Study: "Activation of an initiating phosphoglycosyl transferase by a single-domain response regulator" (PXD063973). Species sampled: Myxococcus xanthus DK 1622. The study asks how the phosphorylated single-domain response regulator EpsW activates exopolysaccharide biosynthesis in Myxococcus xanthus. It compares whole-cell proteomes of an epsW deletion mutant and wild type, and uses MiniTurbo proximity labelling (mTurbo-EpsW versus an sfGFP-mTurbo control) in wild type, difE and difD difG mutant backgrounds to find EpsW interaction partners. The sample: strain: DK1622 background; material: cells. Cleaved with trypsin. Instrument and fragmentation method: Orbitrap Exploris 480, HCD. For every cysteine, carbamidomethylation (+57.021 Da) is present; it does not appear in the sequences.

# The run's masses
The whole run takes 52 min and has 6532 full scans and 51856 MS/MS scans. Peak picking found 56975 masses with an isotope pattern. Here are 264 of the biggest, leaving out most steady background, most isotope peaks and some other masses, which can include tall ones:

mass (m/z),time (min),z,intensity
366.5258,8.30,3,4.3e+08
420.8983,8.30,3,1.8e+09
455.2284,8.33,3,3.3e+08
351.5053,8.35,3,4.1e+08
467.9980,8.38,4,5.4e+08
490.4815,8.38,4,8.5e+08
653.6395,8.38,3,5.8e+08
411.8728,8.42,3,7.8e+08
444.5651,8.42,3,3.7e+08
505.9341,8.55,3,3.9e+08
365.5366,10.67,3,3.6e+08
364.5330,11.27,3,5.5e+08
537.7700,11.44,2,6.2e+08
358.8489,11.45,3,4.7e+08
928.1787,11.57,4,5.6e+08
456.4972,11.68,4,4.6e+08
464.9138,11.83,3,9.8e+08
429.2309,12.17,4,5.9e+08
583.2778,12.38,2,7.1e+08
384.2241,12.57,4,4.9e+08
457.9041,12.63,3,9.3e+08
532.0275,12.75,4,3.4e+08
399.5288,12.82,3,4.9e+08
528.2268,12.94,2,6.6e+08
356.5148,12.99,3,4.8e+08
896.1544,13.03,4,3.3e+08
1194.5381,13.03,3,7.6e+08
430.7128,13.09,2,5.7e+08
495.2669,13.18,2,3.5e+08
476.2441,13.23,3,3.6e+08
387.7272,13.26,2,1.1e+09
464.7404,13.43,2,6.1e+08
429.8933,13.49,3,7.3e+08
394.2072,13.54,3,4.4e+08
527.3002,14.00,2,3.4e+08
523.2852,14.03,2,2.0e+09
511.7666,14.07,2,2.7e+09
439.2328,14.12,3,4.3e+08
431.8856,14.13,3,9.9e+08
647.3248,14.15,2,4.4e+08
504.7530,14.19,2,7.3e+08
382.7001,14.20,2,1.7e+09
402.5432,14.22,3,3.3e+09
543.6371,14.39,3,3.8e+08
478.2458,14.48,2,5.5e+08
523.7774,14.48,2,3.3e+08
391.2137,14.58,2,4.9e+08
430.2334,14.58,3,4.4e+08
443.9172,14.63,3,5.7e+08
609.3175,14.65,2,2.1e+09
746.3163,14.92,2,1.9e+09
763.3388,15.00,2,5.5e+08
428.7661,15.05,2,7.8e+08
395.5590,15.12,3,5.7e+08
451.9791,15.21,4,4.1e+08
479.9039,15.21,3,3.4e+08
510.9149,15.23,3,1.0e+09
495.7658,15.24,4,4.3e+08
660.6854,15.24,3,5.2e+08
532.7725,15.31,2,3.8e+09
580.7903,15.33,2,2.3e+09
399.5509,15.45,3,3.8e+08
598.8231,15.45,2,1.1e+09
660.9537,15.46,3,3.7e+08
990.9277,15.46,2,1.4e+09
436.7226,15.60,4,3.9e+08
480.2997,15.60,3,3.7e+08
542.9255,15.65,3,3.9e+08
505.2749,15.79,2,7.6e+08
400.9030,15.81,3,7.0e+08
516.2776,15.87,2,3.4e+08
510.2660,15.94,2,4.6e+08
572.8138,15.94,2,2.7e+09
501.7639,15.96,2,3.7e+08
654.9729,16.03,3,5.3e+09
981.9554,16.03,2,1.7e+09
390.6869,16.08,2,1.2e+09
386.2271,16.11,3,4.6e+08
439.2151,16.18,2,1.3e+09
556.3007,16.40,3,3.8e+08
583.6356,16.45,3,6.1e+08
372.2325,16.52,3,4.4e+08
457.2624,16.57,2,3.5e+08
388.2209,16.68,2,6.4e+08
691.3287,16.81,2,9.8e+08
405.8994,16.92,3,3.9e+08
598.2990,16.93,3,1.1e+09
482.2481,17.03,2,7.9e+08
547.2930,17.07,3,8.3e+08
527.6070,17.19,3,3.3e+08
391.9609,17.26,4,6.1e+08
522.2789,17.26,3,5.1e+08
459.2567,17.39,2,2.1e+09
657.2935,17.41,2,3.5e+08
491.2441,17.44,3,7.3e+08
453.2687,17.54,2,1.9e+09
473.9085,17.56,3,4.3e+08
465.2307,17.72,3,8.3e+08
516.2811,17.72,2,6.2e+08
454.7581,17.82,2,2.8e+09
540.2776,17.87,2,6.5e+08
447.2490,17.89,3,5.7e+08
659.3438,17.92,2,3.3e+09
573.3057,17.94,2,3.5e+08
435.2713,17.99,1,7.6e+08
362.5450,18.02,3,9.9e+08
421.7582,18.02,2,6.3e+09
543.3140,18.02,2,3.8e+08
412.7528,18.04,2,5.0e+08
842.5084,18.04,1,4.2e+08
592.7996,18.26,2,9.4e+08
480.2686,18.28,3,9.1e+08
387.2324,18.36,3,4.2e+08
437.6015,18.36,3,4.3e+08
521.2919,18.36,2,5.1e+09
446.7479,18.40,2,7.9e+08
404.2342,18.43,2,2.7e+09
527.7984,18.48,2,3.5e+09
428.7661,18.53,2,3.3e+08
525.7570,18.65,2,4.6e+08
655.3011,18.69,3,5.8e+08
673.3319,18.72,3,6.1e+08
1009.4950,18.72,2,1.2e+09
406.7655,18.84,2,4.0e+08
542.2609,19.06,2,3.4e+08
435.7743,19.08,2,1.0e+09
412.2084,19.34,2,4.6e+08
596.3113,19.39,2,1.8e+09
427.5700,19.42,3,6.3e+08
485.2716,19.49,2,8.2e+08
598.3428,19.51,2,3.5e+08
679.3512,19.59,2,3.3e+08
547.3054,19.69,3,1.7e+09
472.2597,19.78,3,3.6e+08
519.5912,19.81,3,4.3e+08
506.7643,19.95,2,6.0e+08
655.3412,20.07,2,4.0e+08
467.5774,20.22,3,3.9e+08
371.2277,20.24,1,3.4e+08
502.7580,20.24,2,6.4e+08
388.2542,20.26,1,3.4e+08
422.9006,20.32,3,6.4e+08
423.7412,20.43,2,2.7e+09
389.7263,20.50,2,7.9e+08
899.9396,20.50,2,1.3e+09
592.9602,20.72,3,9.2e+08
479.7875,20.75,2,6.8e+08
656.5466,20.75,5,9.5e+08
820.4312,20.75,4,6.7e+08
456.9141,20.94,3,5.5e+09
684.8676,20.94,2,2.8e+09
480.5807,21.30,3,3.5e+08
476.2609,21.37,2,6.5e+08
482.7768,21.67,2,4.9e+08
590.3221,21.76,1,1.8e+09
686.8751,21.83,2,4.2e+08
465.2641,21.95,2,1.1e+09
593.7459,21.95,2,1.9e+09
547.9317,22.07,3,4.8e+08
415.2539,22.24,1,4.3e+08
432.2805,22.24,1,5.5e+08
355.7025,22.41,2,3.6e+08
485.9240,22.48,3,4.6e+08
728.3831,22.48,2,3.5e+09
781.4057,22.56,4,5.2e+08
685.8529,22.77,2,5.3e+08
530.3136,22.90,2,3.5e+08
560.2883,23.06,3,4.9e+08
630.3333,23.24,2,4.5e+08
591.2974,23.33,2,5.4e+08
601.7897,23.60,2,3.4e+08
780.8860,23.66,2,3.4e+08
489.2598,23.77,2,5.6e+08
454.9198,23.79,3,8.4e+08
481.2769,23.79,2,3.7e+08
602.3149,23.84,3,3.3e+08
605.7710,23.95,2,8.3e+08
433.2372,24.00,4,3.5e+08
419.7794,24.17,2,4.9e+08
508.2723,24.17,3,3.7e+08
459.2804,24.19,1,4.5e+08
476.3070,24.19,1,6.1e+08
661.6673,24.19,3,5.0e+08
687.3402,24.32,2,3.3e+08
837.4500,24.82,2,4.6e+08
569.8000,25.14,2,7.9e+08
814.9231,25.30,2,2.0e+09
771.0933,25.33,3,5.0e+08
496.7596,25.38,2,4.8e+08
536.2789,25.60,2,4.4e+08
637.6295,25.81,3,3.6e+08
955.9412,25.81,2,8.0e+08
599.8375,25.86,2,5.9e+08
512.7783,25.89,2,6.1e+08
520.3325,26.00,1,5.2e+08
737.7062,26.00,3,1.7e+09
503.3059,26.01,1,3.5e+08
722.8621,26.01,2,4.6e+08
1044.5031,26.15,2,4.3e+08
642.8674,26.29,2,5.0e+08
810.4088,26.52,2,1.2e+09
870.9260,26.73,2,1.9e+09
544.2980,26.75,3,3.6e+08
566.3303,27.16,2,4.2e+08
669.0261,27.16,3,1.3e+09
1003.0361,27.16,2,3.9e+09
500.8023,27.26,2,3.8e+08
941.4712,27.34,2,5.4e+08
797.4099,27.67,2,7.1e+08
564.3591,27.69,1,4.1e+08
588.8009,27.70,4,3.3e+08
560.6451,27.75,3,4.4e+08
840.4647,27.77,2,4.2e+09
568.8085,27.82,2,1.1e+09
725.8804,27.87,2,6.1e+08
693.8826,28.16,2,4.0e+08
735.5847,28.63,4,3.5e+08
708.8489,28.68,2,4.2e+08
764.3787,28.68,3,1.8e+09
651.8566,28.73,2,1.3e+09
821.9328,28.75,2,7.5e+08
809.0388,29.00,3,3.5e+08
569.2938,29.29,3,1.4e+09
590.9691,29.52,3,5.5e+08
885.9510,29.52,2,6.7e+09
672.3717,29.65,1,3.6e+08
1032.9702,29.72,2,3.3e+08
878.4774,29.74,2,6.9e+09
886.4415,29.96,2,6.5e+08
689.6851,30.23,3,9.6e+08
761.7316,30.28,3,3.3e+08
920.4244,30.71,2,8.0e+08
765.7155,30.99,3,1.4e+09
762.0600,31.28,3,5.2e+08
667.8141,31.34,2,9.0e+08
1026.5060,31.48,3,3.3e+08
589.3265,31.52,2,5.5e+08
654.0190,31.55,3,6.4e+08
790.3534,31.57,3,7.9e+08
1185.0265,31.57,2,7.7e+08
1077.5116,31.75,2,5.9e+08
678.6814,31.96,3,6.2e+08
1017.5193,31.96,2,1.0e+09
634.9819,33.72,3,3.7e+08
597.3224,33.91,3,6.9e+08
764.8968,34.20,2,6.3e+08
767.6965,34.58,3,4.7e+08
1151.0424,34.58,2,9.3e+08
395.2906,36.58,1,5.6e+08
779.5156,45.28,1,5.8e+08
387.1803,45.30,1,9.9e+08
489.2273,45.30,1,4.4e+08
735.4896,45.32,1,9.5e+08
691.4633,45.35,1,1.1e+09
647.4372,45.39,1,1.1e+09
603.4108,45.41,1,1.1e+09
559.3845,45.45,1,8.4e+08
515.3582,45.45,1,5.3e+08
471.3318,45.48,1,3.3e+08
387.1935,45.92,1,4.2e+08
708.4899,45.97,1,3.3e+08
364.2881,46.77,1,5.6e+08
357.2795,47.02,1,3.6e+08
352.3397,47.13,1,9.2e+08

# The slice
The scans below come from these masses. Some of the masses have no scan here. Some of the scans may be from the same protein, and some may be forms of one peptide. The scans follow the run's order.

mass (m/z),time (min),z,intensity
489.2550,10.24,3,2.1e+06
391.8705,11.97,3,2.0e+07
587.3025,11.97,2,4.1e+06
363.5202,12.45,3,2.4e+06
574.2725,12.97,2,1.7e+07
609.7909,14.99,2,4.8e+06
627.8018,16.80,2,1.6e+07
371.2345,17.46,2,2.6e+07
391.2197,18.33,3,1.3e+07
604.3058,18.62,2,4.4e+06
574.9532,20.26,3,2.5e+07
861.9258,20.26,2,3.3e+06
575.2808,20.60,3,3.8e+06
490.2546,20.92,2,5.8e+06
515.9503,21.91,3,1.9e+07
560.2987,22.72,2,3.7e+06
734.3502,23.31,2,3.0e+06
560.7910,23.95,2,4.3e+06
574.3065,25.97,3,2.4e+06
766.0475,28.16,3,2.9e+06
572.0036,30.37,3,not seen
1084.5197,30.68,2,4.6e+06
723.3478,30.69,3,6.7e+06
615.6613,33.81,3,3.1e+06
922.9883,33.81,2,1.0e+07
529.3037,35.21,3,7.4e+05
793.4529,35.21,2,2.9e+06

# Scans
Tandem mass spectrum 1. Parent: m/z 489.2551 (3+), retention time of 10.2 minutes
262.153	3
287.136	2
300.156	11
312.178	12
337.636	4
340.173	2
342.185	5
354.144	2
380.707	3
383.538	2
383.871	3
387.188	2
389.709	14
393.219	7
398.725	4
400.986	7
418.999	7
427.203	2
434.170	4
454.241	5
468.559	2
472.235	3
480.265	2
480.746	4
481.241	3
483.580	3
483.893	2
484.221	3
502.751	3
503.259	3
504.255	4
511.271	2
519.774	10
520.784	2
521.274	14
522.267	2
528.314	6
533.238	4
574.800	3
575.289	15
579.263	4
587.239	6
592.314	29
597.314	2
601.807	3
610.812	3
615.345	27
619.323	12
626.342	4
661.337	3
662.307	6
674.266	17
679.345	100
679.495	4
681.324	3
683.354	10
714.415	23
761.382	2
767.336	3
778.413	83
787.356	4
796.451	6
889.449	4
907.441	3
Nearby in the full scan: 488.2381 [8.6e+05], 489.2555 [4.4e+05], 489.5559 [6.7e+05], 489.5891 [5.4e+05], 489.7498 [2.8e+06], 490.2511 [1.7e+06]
Potential peptides: {"EVAQNQLGHQVSR": 0.99}
Protein: DnaK family protein (MXAN_3778, Q1D5W3)
Annotation: [(262.153, "y2"), (300.156, "b3"), (342.185, "y6^2+"), (398.725, "y7^2+"), (454.241, "y8-NH3^2+"), (483.580, "prec-NH3^3+"), (511.271, "y9-NH3^2+"), (519.774, "y9^2+"), (574.800, "y10-H2O^2+"), (575.289, "y10-NH3^2+"), (610.812, "y11-NH3^2+"), (619.323, "y11^2+"), (626.342, "y5"), (683.354, "y6"), (796.451, "y7")]
Apparently also in the isolation window: KM[Oxidation]MTATLSCDHR, 3+, precursor 489.56. Ions: y2 312.178, y3 427.203, b5 579.263, y4 587.239, y5 674.266, y6 787.356

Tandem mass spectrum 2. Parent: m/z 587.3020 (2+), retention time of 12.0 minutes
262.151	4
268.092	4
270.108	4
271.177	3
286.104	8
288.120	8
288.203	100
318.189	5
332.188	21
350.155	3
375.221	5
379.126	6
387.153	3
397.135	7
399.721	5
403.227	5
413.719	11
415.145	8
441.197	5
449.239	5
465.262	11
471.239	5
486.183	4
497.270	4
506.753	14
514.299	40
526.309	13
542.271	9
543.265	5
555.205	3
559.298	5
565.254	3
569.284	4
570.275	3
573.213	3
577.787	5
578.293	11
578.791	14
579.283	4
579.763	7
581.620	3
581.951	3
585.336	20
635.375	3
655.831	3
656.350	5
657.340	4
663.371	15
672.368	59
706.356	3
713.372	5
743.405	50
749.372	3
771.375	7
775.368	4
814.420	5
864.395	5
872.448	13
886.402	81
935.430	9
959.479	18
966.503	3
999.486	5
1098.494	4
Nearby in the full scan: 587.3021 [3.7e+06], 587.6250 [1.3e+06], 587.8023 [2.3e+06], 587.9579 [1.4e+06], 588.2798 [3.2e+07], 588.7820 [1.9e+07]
Potential peptides: {"SGNQLRDDLR": 0.90}
Protein: YtxH domain-containing protein (MXAN_2720, Q1D8T6)
Annotation: [(271.177, "y2-NH3"), (288.203, "y2"), (403.227, "y3"), (578.293, "prec-H2O^2+"), (578.791, "prec-NH3^2+"), (656.350, "b6"), (771.375, "b7"), (886.402, "b8"), (999.486, "b9")]
Apparently also in the isolation window: RQLQHYADALNTHHG, 3+, precursor 587.62. Ions: y3 350.155, b4 526.309, b5 663.371, y7 749.372, y8 864.395, y9 935.430, y10 1098.494

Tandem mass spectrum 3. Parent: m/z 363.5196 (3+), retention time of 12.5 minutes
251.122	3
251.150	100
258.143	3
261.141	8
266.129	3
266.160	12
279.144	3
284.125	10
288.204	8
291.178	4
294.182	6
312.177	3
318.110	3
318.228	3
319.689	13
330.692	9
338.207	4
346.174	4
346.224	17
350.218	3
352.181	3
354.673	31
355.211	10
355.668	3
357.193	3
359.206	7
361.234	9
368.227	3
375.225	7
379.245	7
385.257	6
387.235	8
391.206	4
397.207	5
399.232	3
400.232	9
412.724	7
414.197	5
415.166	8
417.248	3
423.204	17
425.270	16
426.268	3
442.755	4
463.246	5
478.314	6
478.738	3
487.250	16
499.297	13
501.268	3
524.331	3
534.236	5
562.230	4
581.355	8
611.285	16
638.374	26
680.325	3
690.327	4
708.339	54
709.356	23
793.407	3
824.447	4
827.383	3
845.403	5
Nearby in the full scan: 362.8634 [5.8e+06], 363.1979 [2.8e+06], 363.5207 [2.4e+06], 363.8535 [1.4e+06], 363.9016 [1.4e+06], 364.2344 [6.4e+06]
Potential peptides: {"YTDAGGVHLR": 0.99}
Protein: histidine kinase (MXAN_0229, Q1DFR2)
Annotation: [(288.204, "y2"), (291.178, "y5^2+"), (319.689, "y6^2+"), (355.211, "y7^2+"), (412.724, "y8^2+"), (425.270, "y3"), (463.246, "y9^2+"), (524.331, "y4"), (581.355, "y5"), (638.374, "y6"), (824.447, "y8")]
Apparently also in the isolation window: IKHPGEMFK, 3+, precursor 362.86. Ions: y2 294.182, b3 379.245, y5 611.285, y6 708.339, b7 793.407, y7 845.403

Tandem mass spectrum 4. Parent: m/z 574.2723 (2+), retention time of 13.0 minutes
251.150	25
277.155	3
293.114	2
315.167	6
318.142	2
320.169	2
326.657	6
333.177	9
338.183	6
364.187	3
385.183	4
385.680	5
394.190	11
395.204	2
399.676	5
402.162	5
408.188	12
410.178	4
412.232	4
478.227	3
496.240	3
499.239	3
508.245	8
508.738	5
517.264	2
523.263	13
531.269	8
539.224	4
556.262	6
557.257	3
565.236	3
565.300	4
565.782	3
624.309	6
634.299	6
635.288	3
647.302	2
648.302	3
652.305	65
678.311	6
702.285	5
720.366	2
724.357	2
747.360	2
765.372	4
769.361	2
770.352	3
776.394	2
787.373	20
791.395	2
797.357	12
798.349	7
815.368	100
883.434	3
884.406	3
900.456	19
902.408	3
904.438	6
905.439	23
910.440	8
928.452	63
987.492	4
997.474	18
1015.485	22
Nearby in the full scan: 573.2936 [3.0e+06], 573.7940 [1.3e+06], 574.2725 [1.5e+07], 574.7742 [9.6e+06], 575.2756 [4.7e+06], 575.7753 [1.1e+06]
Potential peptides: {"LHSGQEYLSN": 0.99}
Protein: YtxH domain-containing protein (MXAN_2720, Q1D8T6)
Annotation: [(251.150, "b2"), (277.155, "int(YL)"), (293.114, "int(EY)"), (315.167, "y3-H2O"), (318.142, "b6-NH3^2+"), (320.169, "b3-H2O"), (326.657, "b6^2+"), (333.177, "y3"), (338.183, "b3"), (364.187, "int(YLS)"), (395.204, "b4"), (399.676, "b7-NH3^2+"), (402.162, "int(SGQE)"), (408.188, "b7^2+"), (410.178, "int(HSGQ)"), (478.227, "y4-H2O"), (496.240, "y4"), (499.239, "b9-H2O^2+"), (508.245, "b9^2+"), (523.263, "b5"), (624.309, "a6"), (634.299, "b6-H2O"), (652.305, "b6"), (787.373, "a7"), (797.357, "b7-H2O"), (798.349, "b7-NH3"), (815.368, "b7"), (900.456, "a8"), (910.440, "b8-H2O"), (928.452, "b8"), (987.492, "a9"), (997.474, "b9-H2O"), (1015.485, "b9")]

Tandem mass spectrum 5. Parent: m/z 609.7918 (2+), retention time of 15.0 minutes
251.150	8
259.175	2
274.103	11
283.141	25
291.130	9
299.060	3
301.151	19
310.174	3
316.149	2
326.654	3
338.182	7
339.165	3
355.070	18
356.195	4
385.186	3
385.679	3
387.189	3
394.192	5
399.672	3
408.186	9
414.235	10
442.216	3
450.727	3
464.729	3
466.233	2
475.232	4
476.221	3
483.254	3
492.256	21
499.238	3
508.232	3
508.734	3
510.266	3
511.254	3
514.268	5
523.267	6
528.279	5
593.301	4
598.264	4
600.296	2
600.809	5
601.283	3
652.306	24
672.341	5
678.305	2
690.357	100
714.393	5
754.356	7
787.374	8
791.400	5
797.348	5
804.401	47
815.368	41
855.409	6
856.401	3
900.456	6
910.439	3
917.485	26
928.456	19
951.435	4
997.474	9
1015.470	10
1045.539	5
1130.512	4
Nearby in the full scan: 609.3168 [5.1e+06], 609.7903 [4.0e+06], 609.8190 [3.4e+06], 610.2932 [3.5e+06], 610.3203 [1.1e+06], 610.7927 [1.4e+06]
Relative to scan 4, the neutral mass is about 71.04 Da heavier. Shared peaks include scan 4's b2, b3, b5, b6, b6^2+, b7, b7^2+ and b8.
Potential peptides: {"LHSGQEYLSNA": 0.99}
Protein: YtxH domain-containing protein (MXAN_2720, Q1D8T6)
Annotation: [(251.150, "b2"), (274.103, "y3-NH3"), (291.130, "y3"), (326.654, "b6^2+"), (338.182, "b3"), (387.189, "y4-NH3"), (399.672, "b7-NH3^2+"), (408.186, "b7^2+"), (464.729, "b8^2+"), (499.238, "b9-H2O^2+"), (523.267, "b5"), (601.283, "prec-NH3^2+"), (652.306, "b6"), (678.305, "y6-H2O"), (787.374, "a7"), (797.348, "b7-H2O"), (815.368, "b7"), (900.456, "a8"), (910.439, "b8-H2O"), (928.456, "b8"), (997.474, "b9-H2O")]

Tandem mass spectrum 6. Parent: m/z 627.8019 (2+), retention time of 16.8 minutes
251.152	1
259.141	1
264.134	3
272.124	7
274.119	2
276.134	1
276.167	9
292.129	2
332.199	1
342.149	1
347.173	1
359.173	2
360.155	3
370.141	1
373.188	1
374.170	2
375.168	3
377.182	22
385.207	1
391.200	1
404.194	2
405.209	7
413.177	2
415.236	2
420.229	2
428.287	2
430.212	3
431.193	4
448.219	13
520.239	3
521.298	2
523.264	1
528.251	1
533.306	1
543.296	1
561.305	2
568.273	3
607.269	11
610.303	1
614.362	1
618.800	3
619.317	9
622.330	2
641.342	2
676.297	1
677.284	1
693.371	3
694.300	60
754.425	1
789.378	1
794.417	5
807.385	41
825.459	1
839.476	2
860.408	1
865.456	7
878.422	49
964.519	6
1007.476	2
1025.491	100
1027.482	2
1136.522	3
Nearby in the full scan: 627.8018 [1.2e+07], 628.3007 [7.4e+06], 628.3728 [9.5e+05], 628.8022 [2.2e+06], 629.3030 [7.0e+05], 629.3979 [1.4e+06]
Potential peptides: {"TQFAISSDETR": 0.99}
Protein: Beta sliding clamp (dnaN, Q1DFQ6)
Annotation: [(259.141, "y2-NH3"), (276.134, "int(QF)"), (276.167, "y2"), (332.199, "int(FAI)"), (347.173, "int(QFA)"), (359.173, "b3-H2O"), (360.155, "b3-NH3"), (377.182, "b3"), (404.194, "y7^2+"), (405.209, "y3"), (430.212, "b4-H2O"), (431.193, "b4-NH3"), (448.219, "b4"), (520.239, "y4"), (533.306, "a5"), (543.296, "b5-H2O"), (561.305, "b5"), (568.273, "y10-H2O^2+"), (607.269, "y5"), (618.800, "prec-H2O^2+"), (676.297, "y6-H2O"), (694.300, "y6"), (789.378, "y7-H2O"), (807.385, "y7"), (860.408, "y8-H2O"), (878.422, "y8"), (1007.476, "y9-H2O"), (1025.491, "y9"), (1136.522, "y10-NH3")]

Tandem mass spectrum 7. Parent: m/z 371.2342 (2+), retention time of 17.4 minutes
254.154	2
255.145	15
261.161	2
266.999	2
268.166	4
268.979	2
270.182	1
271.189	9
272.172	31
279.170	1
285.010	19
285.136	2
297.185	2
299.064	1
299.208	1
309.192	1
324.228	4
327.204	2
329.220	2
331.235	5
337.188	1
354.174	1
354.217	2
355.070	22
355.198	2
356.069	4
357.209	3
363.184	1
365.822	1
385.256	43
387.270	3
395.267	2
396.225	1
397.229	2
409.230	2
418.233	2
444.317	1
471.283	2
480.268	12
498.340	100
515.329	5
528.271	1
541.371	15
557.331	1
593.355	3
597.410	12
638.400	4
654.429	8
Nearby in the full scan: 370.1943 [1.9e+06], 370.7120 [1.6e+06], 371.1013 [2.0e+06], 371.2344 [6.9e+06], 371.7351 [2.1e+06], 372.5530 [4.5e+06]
Potential peptides: {"SGVIIPR": 0.99}
Protein: Beta sliding clamp (dnaN, Q1DFQ6)
Annotation: [(255.145, "y2-NH3"), (270.182, "int(GVI)"), (272.172, "y2"), (299.208, "y5^2+"), (324.228, "int(IIP)"), (385.256, "y3"), (498.340, "y4"), (597.410, "y5"), (654.429, "y6")]

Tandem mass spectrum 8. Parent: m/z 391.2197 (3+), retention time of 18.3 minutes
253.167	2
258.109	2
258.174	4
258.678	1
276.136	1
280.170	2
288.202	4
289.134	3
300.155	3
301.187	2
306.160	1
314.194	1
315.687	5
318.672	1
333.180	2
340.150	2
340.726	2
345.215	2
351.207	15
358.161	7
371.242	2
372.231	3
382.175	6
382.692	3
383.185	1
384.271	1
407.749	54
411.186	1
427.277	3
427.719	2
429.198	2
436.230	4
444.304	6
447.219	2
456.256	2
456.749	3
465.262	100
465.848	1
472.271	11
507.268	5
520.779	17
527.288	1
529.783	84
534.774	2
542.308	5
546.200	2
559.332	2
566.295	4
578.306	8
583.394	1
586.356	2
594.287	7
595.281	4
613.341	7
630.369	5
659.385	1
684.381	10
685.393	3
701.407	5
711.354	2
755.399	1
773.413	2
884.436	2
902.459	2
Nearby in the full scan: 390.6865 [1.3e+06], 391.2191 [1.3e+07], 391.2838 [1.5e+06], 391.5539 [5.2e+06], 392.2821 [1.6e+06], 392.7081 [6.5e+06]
Potential peptides: {"LEDLAADIRR": 0.99}
Protein: Uncharacterized protein (MXAN_4180, Q1D4R8)
Annotation: [(258.109, "int(AAD)"), (280.170, "y4^2+"), (300.155, "int(DLA)"), (314.194, "y2-NH3"), (315.687, "y5^2+"), (340.150, "b3-H2O"), (351.207, "y6^2+"), (358.161, "b3"), (407.749, "y7^2+"), (427.277, "y3-NH3"), (429.198, "int(EDLA)"), (444.304, "y3"), (456.256, "y8-H2O^2+"), (456.749, "y8-NH3^2+"), (465.262, "y8^2+"), (520.779, "y9-H2O^2+"), (529.783, "y9^2+"), (542.308, "y4-NH3"), (559.332, "y4"), (613.341, "y5-NH3"), (630.369, "y5"), (684.381, "y6-NH3"), (701.407, "y6")]

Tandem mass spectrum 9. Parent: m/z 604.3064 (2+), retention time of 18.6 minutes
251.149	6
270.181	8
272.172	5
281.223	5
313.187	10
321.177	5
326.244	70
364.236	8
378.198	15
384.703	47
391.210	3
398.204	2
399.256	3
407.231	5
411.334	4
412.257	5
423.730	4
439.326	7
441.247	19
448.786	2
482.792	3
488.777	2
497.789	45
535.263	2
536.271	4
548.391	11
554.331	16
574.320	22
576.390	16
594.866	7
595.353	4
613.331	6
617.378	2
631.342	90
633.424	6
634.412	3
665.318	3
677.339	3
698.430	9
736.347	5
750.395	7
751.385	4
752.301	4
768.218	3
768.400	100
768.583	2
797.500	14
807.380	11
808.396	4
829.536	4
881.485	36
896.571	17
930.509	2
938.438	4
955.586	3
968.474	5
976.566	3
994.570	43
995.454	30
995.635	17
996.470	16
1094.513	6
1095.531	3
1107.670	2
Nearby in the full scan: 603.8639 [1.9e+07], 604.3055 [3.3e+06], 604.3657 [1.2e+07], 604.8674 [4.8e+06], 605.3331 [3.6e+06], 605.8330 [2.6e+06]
Potential peptides: {"IVGMAAEEYPK": 0.90}
Protein: Beta sliding clamp (dnaN, Q1DFQ6)
Annotation: [(270.181, "b3"), (407.231, "y3"), (536.271, "y4"), (665.318, "y5"), (736.347, "y6"), (807.380, "y7"), (938.438, "y8"), (995.454, "y9"), (1094.513, "y10")]
Apparently also in the isolation window: VILLHGPVGSSK, 2+, precursor 603.86. Ions: y3 321.177, b3 326.244, y4 378.198, b4 439.326, y6 574.320, b5 576.390, y7 631.342, y8 768.400, y9 881.485, y10 994.570

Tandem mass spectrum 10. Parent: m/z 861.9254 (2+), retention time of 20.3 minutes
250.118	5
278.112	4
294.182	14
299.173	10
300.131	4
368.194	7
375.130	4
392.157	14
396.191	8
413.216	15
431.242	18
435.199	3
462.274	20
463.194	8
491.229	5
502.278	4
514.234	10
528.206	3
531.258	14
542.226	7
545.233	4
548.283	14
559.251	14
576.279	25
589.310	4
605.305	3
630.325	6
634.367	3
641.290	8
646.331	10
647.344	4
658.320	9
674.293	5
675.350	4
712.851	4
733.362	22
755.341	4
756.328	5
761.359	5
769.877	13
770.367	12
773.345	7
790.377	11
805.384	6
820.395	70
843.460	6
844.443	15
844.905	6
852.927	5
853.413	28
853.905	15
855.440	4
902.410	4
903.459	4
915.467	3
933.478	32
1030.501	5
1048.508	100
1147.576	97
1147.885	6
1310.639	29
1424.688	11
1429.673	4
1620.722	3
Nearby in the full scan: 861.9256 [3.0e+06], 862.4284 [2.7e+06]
Potential peptides: {"LANNYVDISSGSAHFK": 0.99}
Protein: Beta sliding clamp (dnaN, Q1DFQ6)
Annotation: [(250.118, "int(NY-CO)"), (278.112, "int(NY)"), (294.182, "y2"), (299.173, "b3"), (300.131, "int(ANN)"), (392.157, "int(NNY)"), (396.191, "b4-NH3"), (413.216, "b4"), (431.242, "y3"), (463.194, "int(ANNY)"), (491.229, "int(NNYV)"), (502.278, "y4"), (548.283, "a5"), (559.251, "b5-NH3"), (576.279, "b5"), (589.310, "y5"), (646.331, "y6"), (658.320, "b6-NH3"), (675.350, "b6"), (712.851, "y13^2+"), (733.362, "y7"), (761.359, "y14-NH3^2+"), (769.877, "y14^2+"), (773.345, "b7-NH3"), (790.377, "b7"), (805.384, "y15^2+"), (820.395, "y8"), (852.927, "prec-H2O^2+"), (853.413, "prec-NH3^2+"), (903.459, "b8"), (915.467, "y9-H2O"), (933.478, "y9"), (1030.501, "y10-H2O"), (1048.508, "y10"), (1147.576, "y11"), (1310.639, "y12"), (1424.688, "y13"), (1429.673, "b14")]

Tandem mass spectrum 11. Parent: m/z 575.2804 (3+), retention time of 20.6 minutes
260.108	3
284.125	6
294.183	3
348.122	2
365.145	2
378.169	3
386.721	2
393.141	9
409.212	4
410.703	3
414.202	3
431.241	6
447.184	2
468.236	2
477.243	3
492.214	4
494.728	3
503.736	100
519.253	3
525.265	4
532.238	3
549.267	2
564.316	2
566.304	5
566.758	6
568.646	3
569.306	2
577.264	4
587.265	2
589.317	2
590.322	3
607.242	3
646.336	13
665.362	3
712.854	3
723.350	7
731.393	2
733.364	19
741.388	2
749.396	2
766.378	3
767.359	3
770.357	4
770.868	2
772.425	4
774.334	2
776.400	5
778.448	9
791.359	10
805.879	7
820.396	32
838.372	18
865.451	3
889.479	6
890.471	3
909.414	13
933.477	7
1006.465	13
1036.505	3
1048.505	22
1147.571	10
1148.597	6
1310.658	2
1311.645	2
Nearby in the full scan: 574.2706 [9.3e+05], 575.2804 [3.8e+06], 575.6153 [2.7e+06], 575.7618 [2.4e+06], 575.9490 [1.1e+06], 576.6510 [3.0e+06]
Relative to scan 10, this peptide measures about 0.98 Da heavier. Recurring here: scan 10's y6, y7, y8, y9, y10, y11, y12 and y13^2+. Shifted by that mass, divided by the ion's charge: scan 10's b4 to 414.202, b5 to 577.264, b7 to 791.359, y14^2+ to 770.357, y15^2+ to 805.879.
Potential peptides: {"LAN[Deamidated]NYVDISSGSAHFK": 0.80, "LANN[Deamidated]YVDISSGSAHFK": 0.15}
Localization is not certain.
Protein: Beta sliding clamp (dnaN, Q1DFQ6)
Annotation (first sequence): [(294.183, "y2"), (378.169, "int(YVD)"), (393.141, "int(N[Deamidated]NY)"), (410.703, "y8^2+"), (414.202, "b4"), (431.241, "y3"), (492.214, "int(N[Deamidated]NYV)"), (549.267, "a5"), (577.264, "b5"), (589.317, "y5"), (646.336, "y6"), (712.854, "y13^2+"), (733.364, "y7"), (770.357, "y14^2+"), (774.334, "b7-NH3"), (791.359, "b7"), (805.879, "y15^2+"), (820.396, "y8"), (933.477, "y9"), (1048.505, "y10"), (1147.571, "y11"), (1310.658, "y12")]

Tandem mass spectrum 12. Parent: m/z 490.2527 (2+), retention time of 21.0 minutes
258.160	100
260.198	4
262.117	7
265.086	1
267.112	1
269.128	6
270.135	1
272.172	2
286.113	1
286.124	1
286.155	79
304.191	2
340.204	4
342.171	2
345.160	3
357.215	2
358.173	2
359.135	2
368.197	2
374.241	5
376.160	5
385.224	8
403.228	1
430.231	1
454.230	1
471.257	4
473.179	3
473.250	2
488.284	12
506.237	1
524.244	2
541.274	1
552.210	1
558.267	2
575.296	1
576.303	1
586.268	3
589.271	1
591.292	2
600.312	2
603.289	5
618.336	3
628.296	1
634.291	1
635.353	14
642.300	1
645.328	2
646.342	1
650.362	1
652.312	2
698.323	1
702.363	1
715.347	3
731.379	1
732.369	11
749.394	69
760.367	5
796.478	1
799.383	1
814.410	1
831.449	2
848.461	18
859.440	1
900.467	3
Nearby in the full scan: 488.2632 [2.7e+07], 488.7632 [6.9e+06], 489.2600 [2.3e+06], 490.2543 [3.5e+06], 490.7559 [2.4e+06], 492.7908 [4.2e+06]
Potential peptides: {"MVNFNNLK": 0.99}
Protein: YtxH domain-containing protein (MXAN_2720, Q1D8T6)
Annotation: [(260.198, "y2"), (345.160, "b3"), (357.215, "y3-NH3"), (374.241, "y3"), (376.160, "int(NFN)"), (471.257, "y4-NH3"), (488.284, "y4"), (635.353, "y5"), (732.369, "y6-NH3"), (749.394, "y6"), (848.461, "y7")]

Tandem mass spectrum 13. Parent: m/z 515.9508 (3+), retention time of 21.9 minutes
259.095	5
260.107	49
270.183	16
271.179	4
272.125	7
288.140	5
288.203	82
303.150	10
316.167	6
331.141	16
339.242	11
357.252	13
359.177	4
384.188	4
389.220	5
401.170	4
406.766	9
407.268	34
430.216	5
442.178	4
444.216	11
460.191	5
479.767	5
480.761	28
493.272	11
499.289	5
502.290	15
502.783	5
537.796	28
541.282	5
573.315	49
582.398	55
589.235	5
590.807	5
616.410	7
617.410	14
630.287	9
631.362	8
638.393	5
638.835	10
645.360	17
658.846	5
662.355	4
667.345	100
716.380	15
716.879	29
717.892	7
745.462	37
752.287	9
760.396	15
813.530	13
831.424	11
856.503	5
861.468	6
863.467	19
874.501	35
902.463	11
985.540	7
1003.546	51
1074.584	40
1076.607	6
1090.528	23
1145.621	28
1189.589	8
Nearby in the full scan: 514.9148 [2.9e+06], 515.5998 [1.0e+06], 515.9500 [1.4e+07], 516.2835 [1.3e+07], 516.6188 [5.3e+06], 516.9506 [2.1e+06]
Against scan 9, this peptide measures about 338.23 Da heavier. Shared peaks include that scan's b3. Shifted by that mass: that scan's y3 to 745.462 (y6 here), y4 to 874.501 (y7 here), y5 to 1003.546 (y8 here), y6 to 1074.584 (y9 here), y7 to 1145.621 (y10 here).
Potential peptides: {"IVGMAAEEYPKLPK": 0.99}
Protein: Beta sliding clamp (dnaN, Q1DFQ6)
Annotation: [(259.095, "int(EE)"), (260.107, "int(GMA)"), (270.183, "b3"), (272.125, "int(AAE)"), (288.140, "int(VGM)"), (331.141, "int(GMAA)"), (339.242, "y3-H2O"), (357.252, "y3"), (359.177, "int(VGMA)"), (389.220, "int(YPK)"), (401.170, "int(AAEE)"), (493.272, "y8-H2O^2+"), (537.796, "y9^2+"), (573.315, "y10^2+"), (582.398, "y5"), (638.835, "y11^2+"), (667.345, "y12^2+"), (716.879, "y13^2+"), (745.462, "y6"), (874.501, "y7"), (985.540, "y8-H2O"), (1003.546, "y8"), (1074.584, "y9"), (1145.621, "y10"), (1189.589, "b11")]

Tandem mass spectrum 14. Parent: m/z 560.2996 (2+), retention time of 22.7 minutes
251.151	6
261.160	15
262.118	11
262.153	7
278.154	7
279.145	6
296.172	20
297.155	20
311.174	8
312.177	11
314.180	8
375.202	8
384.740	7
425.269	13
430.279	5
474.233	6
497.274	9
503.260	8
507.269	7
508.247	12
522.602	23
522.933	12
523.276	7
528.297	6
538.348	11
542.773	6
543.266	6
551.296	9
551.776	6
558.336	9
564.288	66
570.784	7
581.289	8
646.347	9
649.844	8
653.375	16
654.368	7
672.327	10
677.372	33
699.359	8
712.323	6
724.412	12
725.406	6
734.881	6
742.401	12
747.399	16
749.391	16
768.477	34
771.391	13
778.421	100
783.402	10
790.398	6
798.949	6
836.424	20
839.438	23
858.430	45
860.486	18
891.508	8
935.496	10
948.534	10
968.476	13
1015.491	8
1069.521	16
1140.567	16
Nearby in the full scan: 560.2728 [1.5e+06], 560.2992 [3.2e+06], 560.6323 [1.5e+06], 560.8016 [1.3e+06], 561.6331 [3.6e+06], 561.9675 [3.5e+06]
Potential peptides: {"GNGITIGFNAR": 0.99}
Protein: Beta sliding clamp (dnaN, Q1DFQ6)
Annotation: [(507.269, "y4"), (523.276, "y10-NH3^2+"), (551.296, "prec-H2O^2+"), (564.288, "y5"), (677.372, "y6"), (742.401, "b8-H2O"), (778.421, "y7"), (891.508, "y8"), (948.534, "y9")]

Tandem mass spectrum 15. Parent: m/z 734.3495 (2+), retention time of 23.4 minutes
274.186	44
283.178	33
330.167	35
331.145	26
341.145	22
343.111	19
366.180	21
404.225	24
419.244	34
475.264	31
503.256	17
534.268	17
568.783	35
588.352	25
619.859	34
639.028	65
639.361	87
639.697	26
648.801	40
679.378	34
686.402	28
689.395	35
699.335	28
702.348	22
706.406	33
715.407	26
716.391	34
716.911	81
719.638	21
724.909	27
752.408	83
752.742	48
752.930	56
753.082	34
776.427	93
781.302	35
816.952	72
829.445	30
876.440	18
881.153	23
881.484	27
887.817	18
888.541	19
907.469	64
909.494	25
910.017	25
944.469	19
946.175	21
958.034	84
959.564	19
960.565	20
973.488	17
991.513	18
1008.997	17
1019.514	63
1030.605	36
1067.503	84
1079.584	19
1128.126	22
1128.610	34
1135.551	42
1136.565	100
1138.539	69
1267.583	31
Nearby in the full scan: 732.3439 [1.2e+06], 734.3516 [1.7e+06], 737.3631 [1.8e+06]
Potential peptides: {"SLEACMSTIAGTAR": 0.99}
Protein: Large ribosomal subunit protein uL11 (rplK, Q1D7U7)
Annotation: [(330.167, "b3"), (404.225, "y4"), (475.264, "y5"), (588.352, "y6"), (689.395, "y7"), (776.427, "y8"), (907.469, "y9"), (1067.503, "y10"), (1138.539, "y11"), (1267.583, "y12")]

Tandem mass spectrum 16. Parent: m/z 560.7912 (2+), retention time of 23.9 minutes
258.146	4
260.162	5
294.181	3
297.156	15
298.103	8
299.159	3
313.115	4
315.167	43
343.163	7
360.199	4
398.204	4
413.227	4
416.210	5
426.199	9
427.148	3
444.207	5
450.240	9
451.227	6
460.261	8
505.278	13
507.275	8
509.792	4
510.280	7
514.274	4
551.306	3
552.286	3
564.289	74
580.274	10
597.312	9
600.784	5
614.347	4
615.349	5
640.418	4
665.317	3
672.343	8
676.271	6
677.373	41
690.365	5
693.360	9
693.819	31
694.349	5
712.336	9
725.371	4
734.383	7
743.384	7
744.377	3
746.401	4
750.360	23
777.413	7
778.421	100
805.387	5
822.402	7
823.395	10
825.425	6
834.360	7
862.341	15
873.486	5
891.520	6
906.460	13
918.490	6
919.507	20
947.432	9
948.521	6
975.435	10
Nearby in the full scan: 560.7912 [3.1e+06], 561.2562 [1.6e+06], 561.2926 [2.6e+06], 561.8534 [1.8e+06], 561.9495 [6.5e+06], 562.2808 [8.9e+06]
Relative to scan 14, the neutral mass is about 0.98 Da heavier. The peaks in common include scan 14's y4, y5, y6, y7, y8 and y9.
Potential peptides: {"GN[Deamidated]GITIGFNAR": 0.98}
Protein: Beta sliding clamp (dnaN, Q1DFQ6)
Annotation: [(315.167, "a4"), (343.163, "b4"), (360.199, "y3"), (426.199, "b5-H2O"), (444.207, "b5"), (507.275, "y4"), (552.286, "prec-NH3^2+"), (564.289, "y5"), (677.373, "y6"), (743.384, "b8-H2O"), (778.421, "y7"), (873.486, "y8-H2O"), (891.520, "y8"), (948.521, "y9")]

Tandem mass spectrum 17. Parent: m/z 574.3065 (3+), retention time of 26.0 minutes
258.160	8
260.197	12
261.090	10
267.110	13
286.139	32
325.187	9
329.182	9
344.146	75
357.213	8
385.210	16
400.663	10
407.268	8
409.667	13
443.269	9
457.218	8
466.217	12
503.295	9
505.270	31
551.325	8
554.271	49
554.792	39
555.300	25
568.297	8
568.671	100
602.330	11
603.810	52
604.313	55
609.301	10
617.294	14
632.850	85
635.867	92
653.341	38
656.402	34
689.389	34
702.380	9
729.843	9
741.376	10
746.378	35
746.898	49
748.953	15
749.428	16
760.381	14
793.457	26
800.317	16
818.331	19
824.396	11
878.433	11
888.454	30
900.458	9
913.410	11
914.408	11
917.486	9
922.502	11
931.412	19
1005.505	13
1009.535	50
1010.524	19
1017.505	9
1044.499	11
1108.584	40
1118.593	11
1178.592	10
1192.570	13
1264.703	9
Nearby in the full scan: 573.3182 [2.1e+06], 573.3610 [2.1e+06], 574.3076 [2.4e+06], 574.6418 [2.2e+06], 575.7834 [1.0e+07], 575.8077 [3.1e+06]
Potential peptides: {"DLDIGVVSEHPAEVIK": 0.99}
Protein: Beta sliding clamp (dnaN, Q1DFQ6)
Annotation: [(260.197, "y2"), (286.139, "int(DIG)"), (344.146, "b3"), (385.210, "int(DIGV)"), (505.270, "y9^2+"), (568.297, "prec-H2O^3+"), (632.850, "y12^2+"), (656.402, "y6"), (689.389, "y13^2+"), (746.898, "y14^2+"), (793.457, "y7"), (922.502, "y8"), (1009.535, "y9"), (1264.703, "y12")]

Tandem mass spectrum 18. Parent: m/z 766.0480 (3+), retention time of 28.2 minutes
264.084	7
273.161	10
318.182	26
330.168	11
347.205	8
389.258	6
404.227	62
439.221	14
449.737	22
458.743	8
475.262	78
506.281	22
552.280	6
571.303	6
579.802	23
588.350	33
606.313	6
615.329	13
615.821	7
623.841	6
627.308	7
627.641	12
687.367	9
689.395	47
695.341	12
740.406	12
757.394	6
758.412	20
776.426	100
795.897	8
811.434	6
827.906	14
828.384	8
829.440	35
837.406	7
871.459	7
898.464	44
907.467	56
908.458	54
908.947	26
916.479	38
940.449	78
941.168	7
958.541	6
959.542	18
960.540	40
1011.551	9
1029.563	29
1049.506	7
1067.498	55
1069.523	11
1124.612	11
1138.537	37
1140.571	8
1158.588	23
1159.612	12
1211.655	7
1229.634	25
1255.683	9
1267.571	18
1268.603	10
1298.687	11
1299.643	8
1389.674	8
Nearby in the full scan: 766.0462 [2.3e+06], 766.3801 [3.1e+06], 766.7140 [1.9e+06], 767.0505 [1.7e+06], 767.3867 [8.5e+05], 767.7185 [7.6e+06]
Relative to scan 15, this peptide measures about 828.44 Da heavier. Recurring here: scan 15's y5, y6, y7, y8, y9, y10, y11 and y12. Moved by the same mass: scan 15's b3 to 1158.588 (b11 here).
Potential peptides: {"KIQDTTAASLEACMSTIAGTAR": 0.99}
Protein: Large ribosomal subunit protein uL11 (rplK, Q1D7U7)
Annotation: [(330.168, "int(SLE)"), (347.205, "y3"), (404.227, "y4"), (449.737, "b9-H2O^2+"), (458.743, "b9^2+"), (475.262, "y5"), (506.281, "b10-H2O^2+"), (579.802, "b11^2+"), (588.350, "y6"), (606.313, "b12-H2O^2+"), (615.329, "b12^2+"), (687.367, "b6"), (689.395, "y7"), (695.341, "b13^2+"), (740.406, "b7-H2O"), (758.412, "b7"), (776.426, "y8"), (811.434, "b8-H2O"), (829.440, "b8"), (898.464, "b9-H2O"), (907.467, "y9"), (916.479, "b9"), (1011.551, "b10-H2O"), (1029.563, "b10"), (1049.506, "y10-H2O"), (1067.498, "y10"), (1138.537, "y11"), (1140.571, "b11-H2O"), (1158.588, "b11"), (1229.634, "b12"), (1267.571, "y12"), (1389.674, "b13")]

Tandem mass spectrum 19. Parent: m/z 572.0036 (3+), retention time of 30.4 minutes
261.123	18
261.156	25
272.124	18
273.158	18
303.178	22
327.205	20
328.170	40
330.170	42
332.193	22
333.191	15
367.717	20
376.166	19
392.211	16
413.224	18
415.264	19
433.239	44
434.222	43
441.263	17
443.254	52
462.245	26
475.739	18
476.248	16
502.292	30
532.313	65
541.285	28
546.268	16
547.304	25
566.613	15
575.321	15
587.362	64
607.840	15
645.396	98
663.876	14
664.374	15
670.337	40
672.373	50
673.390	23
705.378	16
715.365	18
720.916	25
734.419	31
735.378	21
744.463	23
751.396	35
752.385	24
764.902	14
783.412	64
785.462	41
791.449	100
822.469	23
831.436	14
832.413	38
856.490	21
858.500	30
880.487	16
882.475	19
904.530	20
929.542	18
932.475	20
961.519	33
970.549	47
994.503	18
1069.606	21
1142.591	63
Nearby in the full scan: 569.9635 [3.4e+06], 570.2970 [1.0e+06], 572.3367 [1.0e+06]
Potential peptides: {"KTTMPILANVLVTANK": 0.99}
Protein: Beta sliding clamp (dnaN, Q1DFQ6)
Annotation: [(261.156, "y2"), (327.205, "int(NVL)"), (332.193, "y3"), (433.239, "y4"), (462.245, "b4"), (532.313, "y5"), (541.285, "b5-H2O"), (645.396, "y6"), (672.373, "b6"), (734.419, "y14-NH3^2+"), (744.463, "y7"), (785.462, "b7"), (856.490, "b8"), (858.500, "y8"), (929.542, "y9"), (970.549, "b9"), (1069.606, "b10")]
Apparently also in the isolation window: PFMPVPYVIEQTHR, 3+, precursor 571.96. Ions: y3 413.224, y6 783.412, y7 882.475, y9 1142.591

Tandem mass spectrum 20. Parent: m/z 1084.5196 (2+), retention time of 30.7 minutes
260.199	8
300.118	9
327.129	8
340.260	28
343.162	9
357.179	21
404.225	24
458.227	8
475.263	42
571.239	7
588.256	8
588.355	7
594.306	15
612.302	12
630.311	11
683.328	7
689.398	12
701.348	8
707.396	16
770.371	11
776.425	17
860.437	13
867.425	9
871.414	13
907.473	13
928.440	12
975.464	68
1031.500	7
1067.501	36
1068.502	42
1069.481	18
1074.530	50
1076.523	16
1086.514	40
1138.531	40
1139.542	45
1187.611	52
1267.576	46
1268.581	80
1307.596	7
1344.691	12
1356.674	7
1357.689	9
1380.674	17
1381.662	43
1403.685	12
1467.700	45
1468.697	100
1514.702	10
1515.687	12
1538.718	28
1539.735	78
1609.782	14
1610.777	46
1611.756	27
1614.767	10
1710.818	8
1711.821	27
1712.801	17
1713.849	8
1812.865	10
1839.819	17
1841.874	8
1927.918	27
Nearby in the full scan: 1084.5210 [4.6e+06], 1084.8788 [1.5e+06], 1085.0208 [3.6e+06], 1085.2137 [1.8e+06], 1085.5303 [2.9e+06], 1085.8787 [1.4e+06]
Relative to scan 18, the neutral mass is about 128.10 Da lighter. The peaks in common include scan 18's y5, y6, y7, y8, y9, y10, y11 and y12. Moved by the same mass: that scan's b7 to 630.311 (b6 here), b8 to 701.348 (b7 here).
Potential peptides: {"IQDTTAASLEACMSTIAGTAR": 0.99}
Protein: Large ribosomal subunit protein uL11 (rplK, Q1D7U7)
Annotation: [(357.179, "b3"), (404.225, "y4"), (458.227, "b4"), (475.263, "y5"), (588.355, "y6"), (612.302, "b6-H2O"), (630.311, "b6"), (683.328, "b7-H2O"), (689.398, "y7"), (701.348, "b7"), (770.371, "b8-H2O"), (776.425, "y8"), (907.473, "y9"), (1067.501, "y10"), (1068.502, "y10 isotope"), (1138.531, "y11"), (1139.542, "y11 isotope"), (1267.576, "y12"), (1380.674, "y13"), (1467.700, "y14"), (1538.718, "y15"), (1609.782, "y16"), (1710.818, "y17")]

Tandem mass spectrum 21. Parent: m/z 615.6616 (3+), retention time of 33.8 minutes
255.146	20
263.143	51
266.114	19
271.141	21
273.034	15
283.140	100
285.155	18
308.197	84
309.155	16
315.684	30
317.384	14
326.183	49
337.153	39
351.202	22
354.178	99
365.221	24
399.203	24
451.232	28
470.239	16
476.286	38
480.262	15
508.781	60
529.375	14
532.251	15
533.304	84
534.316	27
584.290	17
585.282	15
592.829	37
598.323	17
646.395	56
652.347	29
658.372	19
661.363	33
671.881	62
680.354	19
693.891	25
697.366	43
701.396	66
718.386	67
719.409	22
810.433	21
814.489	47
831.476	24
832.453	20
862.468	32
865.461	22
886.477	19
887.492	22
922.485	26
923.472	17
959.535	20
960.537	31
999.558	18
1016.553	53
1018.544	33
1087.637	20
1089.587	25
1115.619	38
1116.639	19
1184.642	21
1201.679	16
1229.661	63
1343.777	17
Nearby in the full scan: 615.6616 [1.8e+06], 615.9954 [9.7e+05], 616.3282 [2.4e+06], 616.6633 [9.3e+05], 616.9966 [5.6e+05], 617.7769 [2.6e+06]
Potential peptides: {"ANPAPPIGPALGQQGVNIM": 0.99}
Protein: Large ribosomal subunit protein uL11 (rplK, Q1D7U7)
Annotation: [(255.146, "a3"), (263.143, "y2"), (266.114, "b3-NH3"), (271.141, "int(GVN)"), (283.140, "b3"), (285.155, "int(QGV)"), (308.197, "int(PPI)"), (326.183, "a4"), (337.153, "b4-NH3"), (354.178, "b4"), (451.232, "b5"), (476.286, "int(PAPPI)"), (533.304, "int(PAPPIG)"), (661.363, "b7"), (718.386, "b8"), (886.477, "b10"), (999.558, "b11"), (1184.642, "b13")]

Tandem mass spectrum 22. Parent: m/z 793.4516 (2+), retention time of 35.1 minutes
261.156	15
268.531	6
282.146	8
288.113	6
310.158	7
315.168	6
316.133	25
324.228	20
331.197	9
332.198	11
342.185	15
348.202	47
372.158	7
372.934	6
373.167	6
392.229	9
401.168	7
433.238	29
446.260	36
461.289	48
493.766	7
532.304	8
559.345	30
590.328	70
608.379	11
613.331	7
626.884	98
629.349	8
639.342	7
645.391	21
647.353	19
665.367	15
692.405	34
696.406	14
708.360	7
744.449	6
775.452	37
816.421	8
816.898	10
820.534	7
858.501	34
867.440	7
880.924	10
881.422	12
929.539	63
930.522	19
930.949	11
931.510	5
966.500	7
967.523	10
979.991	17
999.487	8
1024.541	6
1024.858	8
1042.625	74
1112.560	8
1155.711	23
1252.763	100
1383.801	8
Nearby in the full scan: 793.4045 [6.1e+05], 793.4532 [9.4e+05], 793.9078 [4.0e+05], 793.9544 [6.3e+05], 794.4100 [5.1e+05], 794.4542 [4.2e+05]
Relative to scan 19, this peptide measures about 128.10 Da lighter. Recurring here: that scan's y2, y4, y5, y6, y8 and y9.
Potential peptides: {"TTMPILANVLVTANK": 0.99}
Protein: Beta sliding clamp (dnaN, Q1DFQ6)
Annotation: [(261.156, "y2"), (315.168, "y3-NH3"), (316.133, "b3-H2O"), (324.228, "int(PIL)"), (342.185, "int(MPI)"), (433.238, "y4"), (532.304, "y5"), (608.379, "int(PILANV)"), (626.884, "y12^2+"), (645.391, "y6"), (692.405, "y13^2+"), (858.501, "y8"), (929.539, "y9"), (1042.625, "y10"), (1155.711, "y11"), (1252.763, "y12"), (1383.801, "y13")]

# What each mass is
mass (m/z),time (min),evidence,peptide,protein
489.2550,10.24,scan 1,EVAQNQLGHQVSR,DnaK family protein (Q1D5W3)
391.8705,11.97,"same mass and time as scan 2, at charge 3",SGNQLRDDLR,YtxH domain-containing protein (Q1D8T6)
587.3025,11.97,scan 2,SGNQLRDDLR,YtxH domain-containing protein (Q1D8T6)
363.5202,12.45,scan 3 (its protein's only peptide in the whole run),YTDAGGVHLR,histidine kinase (Q1DFR2) (rests on one peptide)
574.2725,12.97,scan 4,LHSGQEYLSN,YtxH domain-containing protein (Q1D8T6)
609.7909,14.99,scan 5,LHSGQEYLSNA,YtxH domain-containing protein (Q1D8T6)
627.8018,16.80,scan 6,TQFAISSDETR,dnaN
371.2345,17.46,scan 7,SGVIIPR,dnaN
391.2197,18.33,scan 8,LEDLAADIRR,Uncharacterized protein (Q1D4R8)
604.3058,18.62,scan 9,IVGMAAEEYPK,dnaN
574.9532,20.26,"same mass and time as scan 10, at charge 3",LANNYVDISSGSAHFK,dnaN
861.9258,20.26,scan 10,LANNYVDISSGSAHFK,dnaN
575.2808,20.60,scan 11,LAN[Deamidated]NYVDISSGSAHFK (site uncertain),dnaN
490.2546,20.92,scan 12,MVNFNNLK,YtxH domain-containing protein (Q1D8T6)
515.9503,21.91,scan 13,IVGMAAEEYPKLPK,dnaN
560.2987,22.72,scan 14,GNGITIGFNAR,dnaN
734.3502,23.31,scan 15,SLEACMSTIAGTAR,rplK
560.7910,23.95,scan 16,GN[Deamidated]GITIGFNAR,dnaN
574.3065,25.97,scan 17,DLDIGVVSEHPAEVIK,dnaN
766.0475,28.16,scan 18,KIQDTTAASLEACMSTIAGTAR,rplK
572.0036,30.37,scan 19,KTTMPILANVLVTANK,dnaN
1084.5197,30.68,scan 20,IQDTTAASLEACMSTIAGTAR,rplK
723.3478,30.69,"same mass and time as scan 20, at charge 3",IQDTTAASLEACMSTIAGTAR,rplK
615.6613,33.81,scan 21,ANPAPPIGPALGQQGVNIM,rplK
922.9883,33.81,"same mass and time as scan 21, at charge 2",ANPAPPIGPALGQQGVNIM,rplK
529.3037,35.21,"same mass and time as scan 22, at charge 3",TTMPILANVLVTANK,dnaN
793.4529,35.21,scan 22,TTMPILANVLVTANK,dnaN

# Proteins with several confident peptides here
- Scans 2, 4, 5 and 12: 4 peptides of YtxH domain-containing protein (MXAN_2720, Q1D8T6). These scans cover residues 1-8, 56-65 and 68-78 of its 99 residues.
- Scans 6, 7, 9, 10, 11, 13, 14, 16, 17, 19 and 22: 9 peptides of Beta sliding clamp (dnaN, Q1DFQ6). These scans cover residues 24-39, 48-63, 91-120, 141-151, 192-198 and 314-324 of its 368 residues.
- Scans 15, 18, 20 and 21: 4 peptides of Large ribosomal subunit protein uL11 (rplK, Q1D7U7). These scans cover residues 17-35 and 119-140 of its 148 residues.